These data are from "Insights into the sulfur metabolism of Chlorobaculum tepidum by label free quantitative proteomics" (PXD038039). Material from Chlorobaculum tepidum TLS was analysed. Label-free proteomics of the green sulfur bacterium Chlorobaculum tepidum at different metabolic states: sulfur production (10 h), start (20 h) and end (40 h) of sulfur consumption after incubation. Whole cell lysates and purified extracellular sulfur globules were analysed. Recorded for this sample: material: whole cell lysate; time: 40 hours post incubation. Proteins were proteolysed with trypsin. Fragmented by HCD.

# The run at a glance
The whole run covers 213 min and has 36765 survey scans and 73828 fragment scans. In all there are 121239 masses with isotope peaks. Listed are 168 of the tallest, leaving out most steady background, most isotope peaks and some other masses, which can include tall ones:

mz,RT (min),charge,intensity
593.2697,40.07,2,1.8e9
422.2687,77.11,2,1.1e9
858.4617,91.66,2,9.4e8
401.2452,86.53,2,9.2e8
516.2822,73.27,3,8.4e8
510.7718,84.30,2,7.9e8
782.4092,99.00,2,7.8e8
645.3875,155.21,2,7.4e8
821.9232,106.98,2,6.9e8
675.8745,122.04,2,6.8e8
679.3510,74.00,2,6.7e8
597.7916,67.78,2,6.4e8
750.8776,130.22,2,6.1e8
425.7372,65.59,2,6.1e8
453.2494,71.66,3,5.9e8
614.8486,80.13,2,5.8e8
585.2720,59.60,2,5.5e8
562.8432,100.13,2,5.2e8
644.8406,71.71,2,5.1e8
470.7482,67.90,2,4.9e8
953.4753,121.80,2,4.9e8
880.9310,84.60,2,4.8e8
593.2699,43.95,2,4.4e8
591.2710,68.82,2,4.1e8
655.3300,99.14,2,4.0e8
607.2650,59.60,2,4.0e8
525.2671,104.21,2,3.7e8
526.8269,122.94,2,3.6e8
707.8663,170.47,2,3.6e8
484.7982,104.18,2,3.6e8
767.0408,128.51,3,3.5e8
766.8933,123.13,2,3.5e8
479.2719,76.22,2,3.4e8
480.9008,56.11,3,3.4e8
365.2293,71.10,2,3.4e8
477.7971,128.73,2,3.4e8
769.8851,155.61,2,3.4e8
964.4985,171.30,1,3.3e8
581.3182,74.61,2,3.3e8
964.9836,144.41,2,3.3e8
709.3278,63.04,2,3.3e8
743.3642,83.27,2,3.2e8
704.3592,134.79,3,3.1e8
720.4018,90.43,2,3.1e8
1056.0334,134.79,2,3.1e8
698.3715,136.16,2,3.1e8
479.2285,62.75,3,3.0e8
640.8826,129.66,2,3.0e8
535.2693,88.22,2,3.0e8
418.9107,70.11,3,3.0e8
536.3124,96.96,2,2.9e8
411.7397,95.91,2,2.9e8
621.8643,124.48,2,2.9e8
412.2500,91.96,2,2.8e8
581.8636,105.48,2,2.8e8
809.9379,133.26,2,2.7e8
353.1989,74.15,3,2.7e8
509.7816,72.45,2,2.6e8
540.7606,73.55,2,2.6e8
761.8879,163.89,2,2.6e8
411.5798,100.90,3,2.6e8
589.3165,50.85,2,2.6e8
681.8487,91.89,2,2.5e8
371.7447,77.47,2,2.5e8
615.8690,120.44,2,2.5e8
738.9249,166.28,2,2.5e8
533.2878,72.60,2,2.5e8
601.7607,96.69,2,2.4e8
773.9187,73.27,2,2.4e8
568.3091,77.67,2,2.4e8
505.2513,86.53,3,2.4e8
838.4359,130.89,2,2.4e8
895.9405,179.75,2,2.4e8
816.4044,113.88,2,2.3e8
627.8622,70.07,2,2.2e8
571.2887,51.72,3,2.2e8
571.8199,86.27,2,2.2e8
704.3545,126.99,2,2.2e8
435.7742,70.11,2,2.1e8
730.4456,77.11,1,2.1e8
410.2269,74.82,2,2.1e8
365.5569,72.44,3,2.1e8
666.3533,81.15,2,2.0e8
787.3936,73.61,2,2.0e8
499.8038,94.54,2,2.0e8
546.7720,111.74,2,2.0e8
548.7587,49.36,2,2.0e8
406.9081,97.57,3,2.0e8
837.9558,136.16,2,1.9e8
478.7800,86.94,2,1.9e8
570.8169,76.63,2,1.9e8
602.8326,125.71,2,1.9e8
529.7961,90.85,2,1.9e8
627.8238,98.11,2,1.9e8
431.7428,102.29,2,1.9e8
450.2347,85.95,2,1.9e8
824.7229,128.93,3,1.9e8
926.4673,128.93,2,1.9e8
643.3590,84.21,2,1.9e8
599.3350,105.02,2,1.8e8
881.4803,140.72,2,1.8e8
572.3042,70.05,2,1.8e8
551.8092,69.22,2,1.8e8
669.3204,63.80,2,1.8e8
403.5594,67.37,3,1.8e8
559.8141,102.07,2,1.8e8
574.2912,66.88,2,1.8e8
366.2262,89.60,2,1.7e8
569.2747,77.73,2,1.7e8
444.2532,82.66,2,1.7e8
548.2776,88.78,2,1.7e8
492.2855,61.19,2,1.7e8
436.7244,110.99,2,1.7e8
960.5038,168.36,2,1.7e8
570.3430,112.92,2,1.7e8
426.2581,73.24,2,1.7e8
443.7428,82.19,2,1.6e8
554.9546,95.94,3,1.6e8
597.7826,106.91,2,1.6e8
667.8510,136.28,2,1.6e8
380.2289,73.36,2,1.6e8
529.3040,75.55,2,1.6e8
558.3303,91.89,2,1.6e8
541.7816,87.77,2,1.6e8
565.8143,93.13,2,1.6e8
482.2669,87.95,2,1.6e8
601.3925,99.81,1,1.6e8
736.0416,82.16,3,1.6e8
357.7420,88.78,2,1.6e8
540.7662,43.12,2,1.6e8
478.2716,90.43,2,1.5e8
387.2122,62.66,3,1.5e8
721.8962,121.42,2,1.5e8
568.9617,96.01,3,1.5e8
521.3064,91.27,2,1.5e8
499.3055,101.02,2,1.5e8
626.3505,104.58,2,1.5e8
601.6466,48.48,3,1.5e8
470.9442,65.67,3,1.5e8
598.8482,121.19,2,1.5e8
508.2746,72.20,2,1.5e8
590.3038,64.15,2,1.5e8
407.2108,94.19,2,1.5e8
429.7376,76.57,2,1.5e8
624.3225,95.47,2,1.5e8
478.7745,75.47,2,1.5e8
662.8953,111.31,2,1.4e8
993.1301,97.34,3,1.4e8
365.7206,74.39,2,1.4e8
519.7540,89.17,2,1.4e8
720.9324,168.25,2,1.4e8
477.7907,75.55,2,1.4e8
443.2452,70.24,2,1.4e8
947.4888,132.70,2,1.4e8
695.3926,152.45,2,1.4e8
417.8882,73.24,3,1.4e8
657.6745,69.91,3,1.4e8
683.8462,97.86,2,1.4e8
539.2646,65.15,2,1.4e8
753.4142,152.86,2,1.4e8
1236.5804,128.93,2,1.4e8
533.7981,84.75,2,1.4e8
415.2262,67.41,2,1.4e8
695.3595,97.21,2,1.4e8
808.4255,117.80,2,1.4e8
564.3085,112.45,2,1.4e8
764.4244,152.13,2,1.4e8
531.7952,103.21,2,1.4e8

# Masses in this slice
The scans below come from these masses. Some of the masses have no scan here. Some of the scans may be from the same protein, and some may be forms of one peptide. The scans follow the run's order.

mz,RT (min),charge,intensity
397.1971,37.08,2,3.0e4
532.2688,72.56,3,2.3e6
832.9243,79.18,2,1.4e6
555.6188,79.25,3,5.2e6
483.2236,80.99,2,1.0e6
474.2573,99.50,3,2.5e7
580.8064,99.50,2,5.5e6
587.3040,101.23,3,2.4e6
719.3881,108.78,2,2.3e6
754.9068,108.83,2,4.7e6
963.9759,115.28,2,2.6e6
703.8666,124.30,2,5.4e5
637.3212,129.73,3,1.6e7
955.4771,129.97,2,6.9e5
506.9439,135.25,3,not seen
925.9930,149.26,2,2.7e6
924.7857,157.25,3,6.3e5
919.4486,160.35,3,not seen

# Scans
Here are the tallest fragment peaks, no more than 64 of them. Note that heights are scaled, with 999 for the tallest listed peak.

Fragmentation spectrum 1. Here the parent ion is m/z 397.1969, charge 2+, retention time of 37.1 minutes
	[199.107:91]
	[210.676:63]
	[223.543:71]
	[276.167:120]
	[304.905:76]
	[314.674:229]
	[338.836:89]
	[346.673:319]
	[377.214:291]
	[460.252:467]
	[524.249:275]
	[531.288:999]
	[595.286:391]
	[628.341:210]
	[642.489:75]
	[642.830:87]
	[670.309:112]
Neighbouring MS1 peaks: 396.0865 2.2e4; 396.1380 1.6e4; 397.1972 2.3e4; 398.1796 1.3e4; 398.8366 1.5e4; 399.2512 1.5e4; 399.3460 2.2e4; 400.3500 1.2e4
Candidate peptides: {"TPAM(ox)TTR": "almost certain"}
Fragment annotation:
ion	m/z
b2	199.107
y2	276.167
y6-CH4SO^2+	314.674
y6^2+	346.673
y3	377.214
y4-CH4SO	460.252
y4	524.249
y5-CH4SO	531.288
y5	595.286
y6-CH4SO	628.341

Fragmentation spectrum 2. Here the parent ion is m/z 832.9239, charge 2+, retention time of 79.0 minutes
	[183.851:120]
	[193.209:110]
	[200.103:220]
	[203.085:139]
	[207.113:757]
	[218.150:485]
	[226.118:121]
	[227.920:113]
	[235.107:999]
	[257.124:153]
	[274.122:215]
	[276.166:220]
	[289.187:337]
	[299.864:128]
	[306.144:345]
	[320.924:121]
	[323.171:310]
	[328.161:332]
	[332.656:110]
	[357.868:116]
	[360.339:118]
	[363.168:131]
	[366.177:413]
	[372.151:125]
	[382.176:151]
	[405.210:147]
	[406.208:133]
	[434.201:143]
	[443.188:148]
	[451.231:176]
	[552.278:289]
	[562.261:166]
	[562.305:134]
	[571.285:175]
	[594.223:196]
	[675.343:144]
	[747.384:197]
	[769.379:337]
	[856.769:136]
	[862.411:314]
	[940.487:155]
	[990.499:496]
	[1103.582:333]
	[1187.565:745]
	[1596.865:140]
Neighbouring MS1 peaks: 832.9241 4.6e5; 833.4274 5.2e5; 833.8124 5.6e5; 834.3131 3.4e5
Candidate peptides: {"AYAQQIKDNAAAMAAK": "almost certain"}
Fragment annotation:
ion	m/z
internal AQ	200.103
internal AM	203.085
a2	207.113
y2	218.150
b2	235.107
internal QQ	257.124
internal AAM	274.122
y3	289.187
b3	306.144
internal AQQ	328.161
internal YAQ	363.168
internal DNAA	372.151
a4	406.208
b4	434.201
b8-NH3^2+	451.231
b10^2+	552.278
b5	562.261
y6	562.305
b6	675.343
y8	747.384
y9	862.411
y10	990.499
y11	1103.582

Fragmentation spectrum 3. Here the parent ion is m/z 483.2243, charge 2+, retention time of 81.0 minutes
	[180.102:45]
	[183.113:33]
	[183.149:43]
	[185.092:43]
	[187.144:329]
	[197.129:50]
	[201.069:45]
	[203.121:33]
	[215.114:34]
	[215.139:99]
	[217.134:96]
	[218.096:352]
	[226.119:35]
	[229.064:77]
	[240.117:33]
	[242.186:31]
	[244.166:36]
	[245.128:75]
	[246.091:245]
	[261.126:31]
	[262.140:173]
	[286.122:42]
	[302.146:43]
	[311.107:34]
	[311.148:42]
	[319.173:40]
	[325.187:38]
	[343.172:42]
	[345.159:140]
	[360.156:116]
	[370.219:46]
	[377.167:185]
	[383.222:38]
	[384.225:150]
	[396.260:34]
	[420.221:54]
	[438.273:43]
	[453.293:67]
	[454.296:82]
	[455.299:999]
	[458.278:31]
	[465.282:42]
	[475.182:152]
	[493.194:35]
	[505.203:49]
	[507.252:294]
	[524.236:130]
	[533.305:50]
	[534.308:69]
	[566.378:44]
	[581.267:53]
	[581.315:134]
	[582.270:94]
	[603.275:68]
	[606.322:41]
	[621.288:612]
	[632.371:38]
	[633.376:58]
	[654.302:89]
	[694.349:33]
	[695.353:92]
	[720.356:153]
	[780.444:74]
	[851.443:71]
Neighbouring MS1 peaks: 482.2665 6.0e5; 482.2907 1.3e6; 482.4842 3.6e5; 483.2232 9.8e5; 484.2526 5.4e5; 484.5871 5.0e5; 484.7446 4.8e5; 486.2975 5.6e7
Candidate peptides: {"NMVPFDDK": "almost certain"}
Fragment annotation:
ion	m/z
a2	218.096
b2-NH3	229.064
b2	246.091
y2	262.140
y5-H2O^2+	302.146
y5^2+	311.148
b3	345.159
internal PFD	360.156
y3	377.167
internal PFDD	475.182
y4	524.236
y5-H2O	603.275
y5	621.288
y6	720.356

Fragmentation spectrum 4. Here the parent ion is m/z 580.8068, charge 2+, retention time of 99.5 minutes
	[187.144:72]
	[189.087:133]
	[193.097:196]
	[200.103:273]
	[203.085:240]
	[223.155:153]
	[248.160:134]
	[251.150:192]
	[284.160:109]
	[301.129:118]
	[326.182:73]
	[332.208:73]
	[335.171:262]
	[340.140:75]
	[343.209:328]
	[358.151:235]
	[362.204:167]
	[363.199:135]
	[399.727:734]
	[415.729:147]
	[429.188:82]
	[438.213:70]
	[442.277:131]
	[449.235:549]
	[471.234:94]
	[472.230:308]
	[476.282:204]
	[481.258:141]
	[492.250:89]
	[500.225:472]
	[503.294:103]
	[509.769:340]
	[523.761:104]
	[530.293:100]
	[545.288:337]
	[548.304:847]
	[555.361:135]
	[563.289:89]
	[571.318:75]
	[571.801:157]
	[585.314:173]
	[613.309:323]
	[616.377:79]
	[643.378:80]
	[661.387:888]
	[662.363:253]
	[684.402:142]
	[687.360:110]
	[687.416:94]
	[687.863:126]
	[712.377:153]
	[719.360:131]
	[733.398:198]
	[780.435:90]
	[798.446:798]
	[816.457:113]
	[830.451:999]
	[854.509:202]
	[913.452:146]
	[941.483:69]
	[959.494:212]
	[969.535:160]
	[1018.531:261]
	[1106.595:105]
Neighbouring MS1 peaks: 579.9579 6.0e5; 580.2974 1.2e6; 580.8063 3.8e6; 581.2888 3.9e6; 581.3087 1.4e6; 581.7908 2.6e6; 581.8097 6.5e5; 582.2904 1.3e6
Candidate peptides: {"AAGYHIVSGGTK": "almost certain"}
Fragment annotation:
ion	m/z
b3	200.103
internal HI-CO	223.155
y2	248.160
internal HI	251.150
internal YH	301.129
internal GYH	358.151
y4	362.204
y8^2+	399.727
internal AGYH	429.188
y5	449.235
internal GYHI	471.234
a5	472.230
y9^2+	481.258
b5	500.225
y10^2+	509.769
y6-H2O	530.293
y11^2+	545.288
y6	548.304
prec-H2O^2+	571.801
a6	585.314
b6	613.309
y7-H2O	643.378
y7	661.387
b7	712.377
y8-H2O	780.435
y8	798.446
b10	913.452
y10	1018.531

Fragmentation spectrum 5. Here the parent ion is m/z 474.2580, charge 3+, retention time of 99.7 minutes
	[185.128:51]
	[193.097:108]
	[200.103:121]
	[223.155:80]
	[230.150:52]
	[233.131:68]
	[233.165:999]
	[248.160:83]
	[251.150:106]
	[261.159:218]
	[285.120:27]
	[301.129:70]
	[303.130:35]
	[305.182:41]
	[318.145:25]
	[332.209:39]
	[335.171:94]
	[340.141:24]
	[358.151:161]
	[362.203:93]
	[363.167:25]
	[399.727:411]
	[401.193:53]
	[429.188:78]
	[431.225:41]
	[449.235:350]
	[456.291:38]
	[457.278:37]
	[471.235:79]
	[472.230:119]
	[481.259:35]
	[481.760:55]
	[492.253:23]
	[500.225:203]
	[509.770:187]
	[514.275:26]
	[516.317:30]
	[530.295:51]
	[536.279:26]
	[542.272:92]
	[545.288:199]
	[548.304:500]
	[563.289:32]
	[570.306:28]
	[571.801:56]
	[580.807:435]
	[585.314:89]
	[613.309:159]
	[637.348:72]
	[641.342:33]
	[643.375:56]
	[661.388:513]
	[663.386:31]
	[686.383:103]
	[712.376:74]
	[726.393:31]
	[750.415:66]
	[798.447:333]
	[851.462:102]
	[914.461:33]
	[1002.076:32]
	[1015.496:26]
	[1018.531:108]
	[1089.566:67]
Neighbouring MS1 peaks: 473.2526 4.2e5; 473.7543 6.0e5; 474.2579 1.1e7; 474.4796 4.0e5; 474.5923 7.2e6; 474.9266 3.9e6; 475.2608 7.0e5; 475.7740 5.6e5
Relative to scan 4, this peptide measures about 260.15 Da heavier. The two peak together, so the shorter may have broken off the longer in the ion source. Recurring here: that scan's y6, y7, y8, y8^2+, y9^2+, y10, y10^2+ and y11^2+.
Candidate peptides: {"FLAAGYHIVSGGTK": "almost certain"}
Fragment annotation:
ion	m/z
internal LA	185.128
internal AAG	200.103
internal HI-CO	223.155
y2-H2O	230.150
a2	233.165
y2	248.160
internal HI	251.150
b2	261.159
internal YH	301.129
internal SGGT	303.130
y3	305.182
internal GYH	358.151
y4	362.203
internal AAGY	363.167
y8^2+	399.727
internal AGYH	429.188
y5-H2O	431.225
y5	449.235
internal GYHI	471.235
y9^2+	481.259
y10^2+	509.770
y11-H2O^2+	536.279
y11^2+	545.288
y6	548.304
y12-H2O^2+	571.801
y12^2+	580.807
y13^2+	637.348
y7-H2O	643.375
y7	661.388
y8	798.447
y10	1018.531
y11	1089.566

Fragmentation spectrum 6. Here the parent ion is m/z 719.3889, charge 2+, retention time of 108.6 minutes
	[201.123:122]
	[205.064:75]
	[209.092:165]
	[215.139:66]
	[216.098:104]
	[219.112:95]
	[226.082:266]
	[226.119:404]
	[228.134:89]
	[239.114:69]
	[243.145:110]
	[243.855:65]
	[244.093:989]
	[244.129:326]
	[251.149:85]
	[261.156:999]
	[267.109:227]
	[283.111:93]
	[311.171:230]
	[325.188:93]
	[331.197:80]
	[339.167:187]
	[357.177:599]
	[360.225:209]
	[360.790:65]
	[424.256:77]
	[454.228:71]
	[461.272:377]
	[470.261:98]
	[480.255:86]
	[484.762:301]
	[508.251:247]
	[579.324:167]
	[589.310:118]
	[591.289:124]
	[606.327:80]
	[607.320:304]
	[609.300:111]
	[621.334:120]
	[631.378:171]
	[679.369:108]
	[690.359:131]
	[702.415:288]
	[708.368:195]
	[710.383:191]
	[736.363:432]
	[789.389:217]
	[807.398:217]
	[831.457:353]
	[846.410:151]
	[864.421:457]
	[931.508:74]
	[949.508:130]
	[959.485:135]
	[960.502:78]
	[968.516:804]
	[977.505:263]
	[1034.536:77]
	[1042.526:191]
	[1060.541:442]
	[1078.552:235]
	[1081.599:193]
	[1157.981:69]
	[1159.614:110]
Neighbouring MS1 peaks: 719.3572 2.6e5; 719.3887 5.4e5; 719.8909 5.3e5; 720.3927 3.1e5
Candidate peptides: {"ENLLHEAGITVNK": "almost certain"}
Fragment annotation:
ion	m/z
internal TV	201.123
internal IT	215.139
a2	216.098
b2-H2O	226.082
internal NL	228.134
internal HE-CO	239.114
y2-H2O	243.145
b2	244.093
y2-NH3	244.129
internal LH	251.149
y2	261.156
internal HE	267.109
b3-H2O	339.167
b3	357.177
y3	360.225
y4	461.272
b4	470.261
b9-H2O^2+	480.255
y9^2+	484.762
a5	579.324
b11^2+	589.310
b5	607.320
y6	631.378
y7	702.415
a6	708.368
prec-H2O^2+	710.383
b6	736.363
b7-H2O	789.389
b7	807.398
y8	831.457
b8-H2O	846.410
b8	864.421
a9	949.508
y9	968.516
b9	977.505
b10-H2O	1060.541
b10	1078.552
y10	1081.599
b11-H2O	1159.614

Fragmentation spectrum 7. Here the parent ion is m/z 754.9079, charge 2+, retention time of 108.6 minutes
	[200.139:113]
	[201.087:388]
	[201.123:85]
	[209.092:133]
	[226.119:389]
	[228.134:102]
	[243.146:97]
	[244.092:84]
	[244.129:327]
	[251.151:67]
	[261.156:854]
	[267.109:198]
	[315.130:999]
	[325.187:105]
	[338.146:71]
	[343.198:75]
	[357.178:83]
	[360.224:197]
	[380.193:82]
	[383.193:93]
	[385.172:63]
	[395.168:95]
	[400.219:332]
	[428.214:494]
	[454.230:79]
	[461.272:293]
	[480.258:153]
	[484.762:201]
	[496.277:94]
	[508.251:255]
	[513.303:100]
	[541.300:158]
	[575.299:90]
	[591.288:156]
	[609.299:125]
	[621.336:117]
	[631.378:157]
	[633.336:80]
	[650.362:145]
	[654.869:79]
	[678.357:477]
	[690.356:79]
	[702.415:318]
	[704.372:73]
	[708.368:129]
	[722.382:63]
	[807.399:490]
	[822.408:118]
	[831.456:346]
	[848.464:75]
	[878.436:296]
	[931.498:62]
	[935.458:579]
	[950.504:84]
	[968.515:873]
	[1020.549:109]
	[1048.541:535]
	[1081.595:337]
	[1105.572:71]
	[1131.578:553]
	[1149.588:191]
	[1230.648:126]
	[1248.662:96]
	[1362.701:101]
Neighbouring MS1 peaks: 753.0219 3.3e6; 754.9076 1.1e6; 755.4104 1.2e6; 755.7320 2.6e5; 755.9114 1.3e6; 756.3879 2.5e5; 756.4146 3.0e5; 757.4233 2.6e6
Against scan 6, this peptide measures about 71.04 Da heavier. The peaks in common include that scan's y3, y4, y6, y7, y8, y9, y9^2+ and y10. Shifted by that mass: scan 6's b2 to 315.130 (b3 here), b3 to 428.214 (b4 here), b4 to 541.300 (b5 here), b5 to 678.357 (b6 here), b6 to 807.399 (b7 here).
Candidate peptides: {"AENLLHEAGITVNK": "almost certain"}
Fragment annotation:
ion	m/z
internal NL-CO	200.139
b2	201.087
internal TV	201.123
internal NL	228.134
y2-H2O	243.146
internal EN	244.092
y2-NH3	244.129
internal LH	251.151
y2	261.156
internal HE	267.109
b3	315.130
internal HEA	338.146
y3-NH3	343.198
internal ENL	357.178
y3	360.224
internal LHE	380.193
internal HEAG	395.168
a4	400.219
b4	428.214
y4	461.272
y9^2+	484.762
a5	513.303
b5	541.300
b11^2+	575.299
y6	631.378
a6	650.362
y12^2+	654.869
b6	678.357
y7	702.415
b7	807.399
y8	831.456
b8	878.436
b9	935.458
y9-H2O	950.504
y9	968.515
a10	1020.549
b10	1048.541
y10	1081.595
b11-H2O	1131.578
b11	1149.588
b12-H2O	1230.648
b12	1248.662
b13	1362.701

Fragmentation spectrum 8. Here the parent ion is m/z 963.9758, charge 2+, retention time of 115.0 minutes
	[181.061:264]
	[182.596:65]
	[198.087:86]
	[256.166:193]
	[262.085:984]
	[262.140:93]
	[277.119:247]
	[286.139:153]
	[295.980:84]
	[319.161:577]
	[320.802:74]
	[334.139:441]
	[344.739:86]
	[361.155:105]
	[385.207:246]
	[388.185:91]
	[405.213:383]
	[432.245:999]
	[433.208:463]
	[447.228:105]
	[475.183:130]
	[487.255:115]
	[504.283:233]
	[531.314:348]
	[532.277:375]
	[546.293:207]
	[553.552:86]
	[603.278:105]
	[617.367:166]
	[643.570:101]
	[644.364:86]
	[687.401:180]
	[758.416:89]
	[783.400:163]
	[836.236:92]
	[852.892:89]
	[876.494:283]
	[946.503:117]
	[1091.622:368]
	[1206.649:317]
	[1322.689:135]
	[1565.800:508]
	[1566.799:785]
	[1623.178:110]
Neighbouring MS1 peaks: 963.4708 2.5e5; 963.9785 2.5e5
Candidate peptides: {"NM(ox)VPFDDKSPFVTSGIR at M+1": "highly likely"}
Fragment annotation:
ion	m/z
b2-CH4SO	198.087
b2	262.085
b3	361.155
internal PFDD	475.183
internal PFVTS	532.277
internal PFDDK	603.278
y14^2+	783.400
y8	876.494
y9-NH3	946.503
y10	1091.622
y11	1206.649
y14	1565.800
y14 M+1	1566.799

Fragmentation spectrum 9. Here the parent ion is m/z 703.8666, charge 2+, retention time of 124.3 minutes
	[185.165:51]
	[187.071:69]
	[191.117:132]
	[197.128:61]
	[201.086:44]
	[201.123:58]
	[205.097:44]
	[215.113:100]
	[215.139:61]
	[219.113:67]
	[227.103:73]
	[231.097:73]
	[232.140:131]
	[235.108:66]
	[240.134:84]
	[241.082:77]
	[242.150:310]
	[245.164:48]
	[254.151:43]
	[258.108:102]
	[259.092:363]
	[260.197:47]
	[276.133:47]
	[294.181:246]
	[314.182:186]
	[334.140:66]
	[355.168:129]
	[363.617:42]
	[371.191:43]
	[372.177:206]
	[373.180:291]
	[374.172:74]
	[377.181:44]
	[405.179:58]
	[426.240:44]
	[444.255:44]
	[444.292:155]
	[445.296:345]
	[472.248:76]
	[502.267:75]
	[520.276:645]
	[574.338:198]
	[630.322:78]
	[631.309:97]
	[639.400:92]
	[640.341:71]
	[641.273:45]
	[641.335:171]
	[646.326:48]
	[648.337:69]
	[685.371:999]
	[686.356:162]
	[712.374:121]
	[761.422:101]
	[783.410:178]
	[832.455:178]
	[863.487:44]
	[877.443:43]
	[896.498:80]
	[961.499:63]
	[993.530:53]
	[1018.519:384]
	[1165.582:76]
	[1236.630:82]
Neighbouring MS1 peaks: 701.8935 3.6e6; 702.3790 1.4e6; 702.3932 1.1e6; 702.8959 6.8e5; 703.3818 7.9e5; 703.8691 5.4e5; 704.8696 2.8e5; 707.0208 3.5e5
Candidate peptides: {"AVAFGEALQPEFK": "almost certain"}
Fragment annotation:
ion	m/z
b3	242.150
internal GEA	258.108
internal AFG	276.133
y2	294.181
internal FGE	334.140
internal GEAL	371.191
internal PEF	374.172
internal AFGE	405.179
y8-H2O^2+	472.248
y4-H2O	502.267
y4	520.276
y5-H2O	630.322
y5-NH3	631.309
b7	646.326
y5	648.337
y6	761.422
y7	832.455
y8	961.499
y9	1018.519
y10	1165.582
y11	1236.630

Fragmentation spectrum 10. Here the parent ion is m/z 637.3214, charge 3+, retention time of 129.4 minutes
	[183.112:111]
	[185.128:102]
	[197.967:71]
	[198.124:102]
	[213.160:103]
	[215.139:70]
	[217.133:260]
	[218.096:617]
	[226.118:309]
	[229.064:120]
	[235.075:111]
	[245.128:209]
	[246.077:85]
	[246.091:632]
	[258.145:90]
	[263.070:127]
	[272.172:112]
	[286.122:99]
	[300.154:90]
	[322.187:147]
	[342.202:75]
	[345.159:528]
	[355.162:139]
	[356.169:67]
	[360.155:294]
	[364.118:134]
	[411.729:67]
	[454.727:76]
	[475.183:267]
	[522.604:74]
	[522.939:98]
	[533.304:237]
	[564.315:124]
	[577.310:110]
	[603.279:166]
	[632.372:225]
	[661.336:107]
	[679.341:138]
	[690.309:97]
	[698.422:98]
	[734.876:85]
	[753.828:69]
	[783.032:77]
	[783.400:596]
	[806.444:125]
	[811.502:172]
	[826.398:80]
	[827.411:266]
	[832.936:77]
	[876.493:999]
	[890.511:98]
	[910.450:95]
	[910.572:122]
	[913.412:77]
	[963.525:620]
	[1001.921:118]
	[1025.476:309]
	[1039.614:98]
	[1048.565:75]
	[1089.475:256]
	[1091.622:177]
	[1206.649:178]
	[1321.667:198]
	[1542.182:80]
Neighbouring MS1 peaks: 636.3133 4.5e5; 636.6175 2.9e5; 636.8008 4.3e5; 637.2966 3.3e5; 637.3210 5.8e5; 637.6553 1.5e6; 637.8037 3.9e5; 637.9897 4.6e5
Relative to scan 3, the neutral mass is about 944.51 Da heavier. Shared peaks include scan 3's b2 and b3. Moved by the same mass, divided by the ion's charge: scan 3's y2 to 1206.649 (y11 here), y3 to 1321.667 (y12 here), y5^2+ to 783.400 (y14^2+ here).
Candidate peptides: {"NMVPFDDKSPFVTSGIR": "almost certain"}
Fragment annotation:
ion	m/z
internal PF-CO	217.133
a2	218.096
b2-NH3	229.064
internal PF	245.128
b2	246.091
internal SGI	258.145
b3	345.159
internal PFD	360.155
internal PFDD	475.183
y14^3+	522.604
y14^3+ M+1	522.939
y5	533.304
internal PFDDK	603.279
y6	632.372
y12^2+	661.336
internal PFDDKS	690.309
y13^2+	734.876
y14^2+	783.400
y15^2+	832.936
y8	876.493
y9	963.525
y10	1091.622
y11	1206.649
y12	1321.667

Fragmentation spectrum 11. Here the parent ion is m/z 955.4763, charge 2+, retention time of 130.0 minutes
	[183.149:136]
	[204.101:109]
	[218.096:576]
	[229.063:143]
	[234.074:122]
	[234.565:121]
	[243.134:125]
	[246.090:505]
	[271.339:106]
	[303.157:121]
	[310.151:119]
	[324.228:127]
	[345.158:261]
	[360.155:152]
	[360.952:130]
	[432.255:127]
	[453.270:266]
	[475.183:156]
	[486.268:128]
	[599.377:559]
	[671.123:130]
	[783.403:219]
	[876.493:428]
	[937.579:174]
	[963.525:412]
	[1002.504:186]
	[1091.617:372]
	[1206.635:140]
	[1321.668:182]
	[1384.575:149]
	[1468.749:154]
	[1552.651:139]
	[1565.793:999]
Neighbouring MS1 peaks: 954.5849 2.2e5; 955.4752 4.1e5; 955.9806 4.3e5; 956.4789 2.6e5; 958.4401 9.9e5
Same neutral mass as scan 10, at another charge. Recurring here: that scan's b2, b3, y8, y9, y10, y11, y12 and y14^2+.
Candidate peptides: {"NMVPFDDKSPFVTSGIR": "almost certain"}
Fragment annotation:
ion	m/z
a2	218.096
b2-NH3	229.063
b2	246.090
b3	345.158
internal PFD	360.155
y4	432.255
internal PFDD	475.183
y14^2+	783.403
y8	876.493
y9	963.525
y10	1091.617
y11	1206.635
y12	1321.668
y13	1468.749
y14	1565.793

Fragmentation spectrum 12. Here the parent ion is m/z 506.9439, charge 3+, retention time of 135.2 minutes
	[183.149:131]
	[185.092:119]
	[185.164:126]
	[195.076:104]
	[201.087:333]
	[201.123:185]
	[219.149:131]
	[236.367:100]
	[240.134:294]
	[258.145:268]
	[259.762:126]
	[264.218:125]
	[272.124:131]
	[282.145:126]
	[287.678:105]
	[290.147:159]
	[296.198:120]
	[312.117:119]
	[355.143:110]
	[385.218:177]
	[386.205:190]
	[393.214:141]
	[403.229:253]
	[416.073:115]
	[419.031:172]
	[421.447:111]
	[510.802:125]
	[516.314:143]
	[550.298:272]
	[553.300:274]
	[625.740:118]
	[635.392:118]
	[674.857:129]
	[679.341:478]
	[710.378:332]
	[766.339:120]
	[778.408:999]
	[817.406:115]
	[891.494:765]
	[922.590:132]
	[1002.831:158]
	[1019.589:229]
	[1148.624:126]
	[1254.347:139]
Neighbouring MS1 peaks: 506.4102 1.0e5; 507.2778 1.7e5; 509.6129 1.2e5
Candidate peptides: {"VAEAEKIVEFIDR": "almost certain"}
Fragment annotation:
ion	m/z
internal AE	201.087
internal EK-H2O	240.134
internal EK	258.145
internal AEA	272.124
b3-H2O	282.145
y2	290.147
y3-H2O	385.218
y3-NH3	386.205
y3	403.229
y4	550.298
y11^2+	674.857
y5	679.341
y12^2+	710.378
y6	778.408
y7	891.494
y8	1019.589
y9	1148.624

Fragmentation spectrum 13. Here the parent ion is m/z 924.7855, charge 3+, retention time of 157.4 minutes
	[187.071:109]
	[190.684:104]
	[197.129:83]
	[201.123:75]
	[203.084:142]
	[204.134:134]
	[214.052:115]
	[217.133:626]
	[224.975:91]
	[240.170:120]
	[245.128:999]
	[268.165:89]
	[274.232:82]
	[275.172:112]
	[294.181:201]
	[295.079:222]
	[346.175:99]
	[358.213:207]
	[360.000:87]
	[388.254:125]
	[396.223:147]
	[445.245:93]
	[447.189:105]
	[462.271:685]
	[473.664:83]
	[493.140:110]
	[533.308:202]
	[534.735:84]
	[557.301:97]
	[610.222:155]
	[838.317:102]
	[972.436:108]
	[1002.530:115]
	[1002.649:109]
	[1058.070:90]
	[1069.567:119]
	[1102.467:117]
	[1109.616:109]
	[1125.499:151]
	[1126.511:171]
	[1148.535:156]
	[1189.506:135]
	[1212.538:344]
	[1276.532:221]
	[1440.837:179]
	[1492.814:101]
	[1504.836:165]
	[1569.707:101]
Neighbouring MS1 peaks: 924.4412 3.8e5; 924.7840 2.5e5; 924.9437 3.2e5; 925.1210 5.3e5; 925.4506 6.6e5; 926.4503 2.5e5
Candidate peptides: {"MM(diox)SEVIDAEVMPGIQGGPLM(ox)HIIAGK": "less likely", "M(diox)MSEVIDAEVMPGIQGGPLM(ox)HIIAGK": "less likely"}
These differ only in where the modification sits.
Fragment annotation (first sequence):
ion	m/z
y2	204.134
y3	275.172
b2	295.079
y4	388.254
b4-H2O	493.140
b5	610.222
y11	1109.616
y15-CH4SO	1440.837
y15	1504.836

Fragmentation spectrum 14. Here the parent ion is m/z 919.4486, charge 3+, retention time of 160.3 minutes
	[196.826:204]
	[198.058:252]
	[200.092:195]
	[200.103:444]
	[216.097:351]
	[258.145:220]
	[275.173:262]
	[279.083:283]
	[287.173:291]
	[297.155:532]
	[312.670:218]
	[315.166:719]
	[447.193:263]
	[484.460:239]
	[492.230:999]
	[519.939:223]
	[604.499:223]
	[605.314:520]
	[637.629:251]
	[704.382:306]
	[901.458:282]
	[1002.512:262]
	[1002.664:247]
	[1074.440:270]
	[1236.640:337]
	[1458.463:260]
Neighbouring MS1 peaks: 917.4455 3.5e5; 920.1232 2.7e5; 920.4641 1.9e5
Candidate peptides: {"MM(ox)SEVIDAEVMPGIQGGPLM(ox)HIIAGK": "less likely", "MM(ox)SEVIDAEVM(ox)PGIQGGPLMHIIAGK": "less likely", "M(ox)MSEVIDAEVM(ox)PGIQGGPLMHIIAGK": "less likely", "M(ox)MSEVIDAEVMPGIQGGPLM(ox)HIIAGK": "less likely"}
These differ only in where the modification sits.
Fragment annotation (first sequence):
ion	m/z
y3-NH3	258.145
y3	275.173
b2	279.083
y14^2+	704.382

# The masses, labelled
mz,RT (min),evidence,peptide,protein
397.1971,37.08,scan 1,TPAM(ox)TTR,glyA
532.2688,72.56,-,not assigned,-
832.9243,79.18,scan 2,AYAQQIKDNAAAMAAK,glyA
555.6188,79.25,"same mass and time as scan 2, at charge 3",AYAQQIKDNAAAMAAK,glyA
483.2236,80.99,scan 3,NMVPFDDK,glyA
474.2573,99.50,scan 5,FLAAGYHIVSGGTK,glyA
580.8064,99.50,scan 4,AAGYHIVSGGTK,glyA
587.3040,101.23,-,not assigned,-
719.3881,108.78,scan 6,ENLLHEAGITVNK,glyA
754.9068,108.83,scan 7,AENLLHEAGITVNK,glyA
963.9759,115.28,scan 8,NM(ox)VPFDDKSPFVTSGIR at M+1,glyA
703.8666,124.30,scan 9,AVAFGEALQPEFK,glyA
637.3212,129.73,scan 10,NMVPFDDKSPFVTSGIR,glyA
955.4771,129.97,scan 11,NMVPFDDKSPFVTSGIR,glyA
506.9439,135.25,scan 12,VAEAEKIVEFIDR,glyA
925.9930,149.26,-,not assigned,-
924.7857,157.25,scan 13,MM(diox)SEVIDAEVMPGIQGGPLM(ox)HIIAGK (only a guess),"glyA, if the peptide is right"
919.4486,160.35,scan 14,MM(ox)SEVIDAEVMPGIQGGPLM(ox)HIIAGK (only a guess),"glyA, if the peptide is right"

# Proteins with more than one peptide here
- Scans 1, 2, 3, 4, 5, 6, 7, 8, 9, 10, 11 and 12: 10 peptides of Serine hydroxymethyltransferase (glyA, Q8KC36). These scans cover residues 288-330, 348-378, 381-387 and 391-403 of its 440 residues. Scans 13 and 14 may belong here too.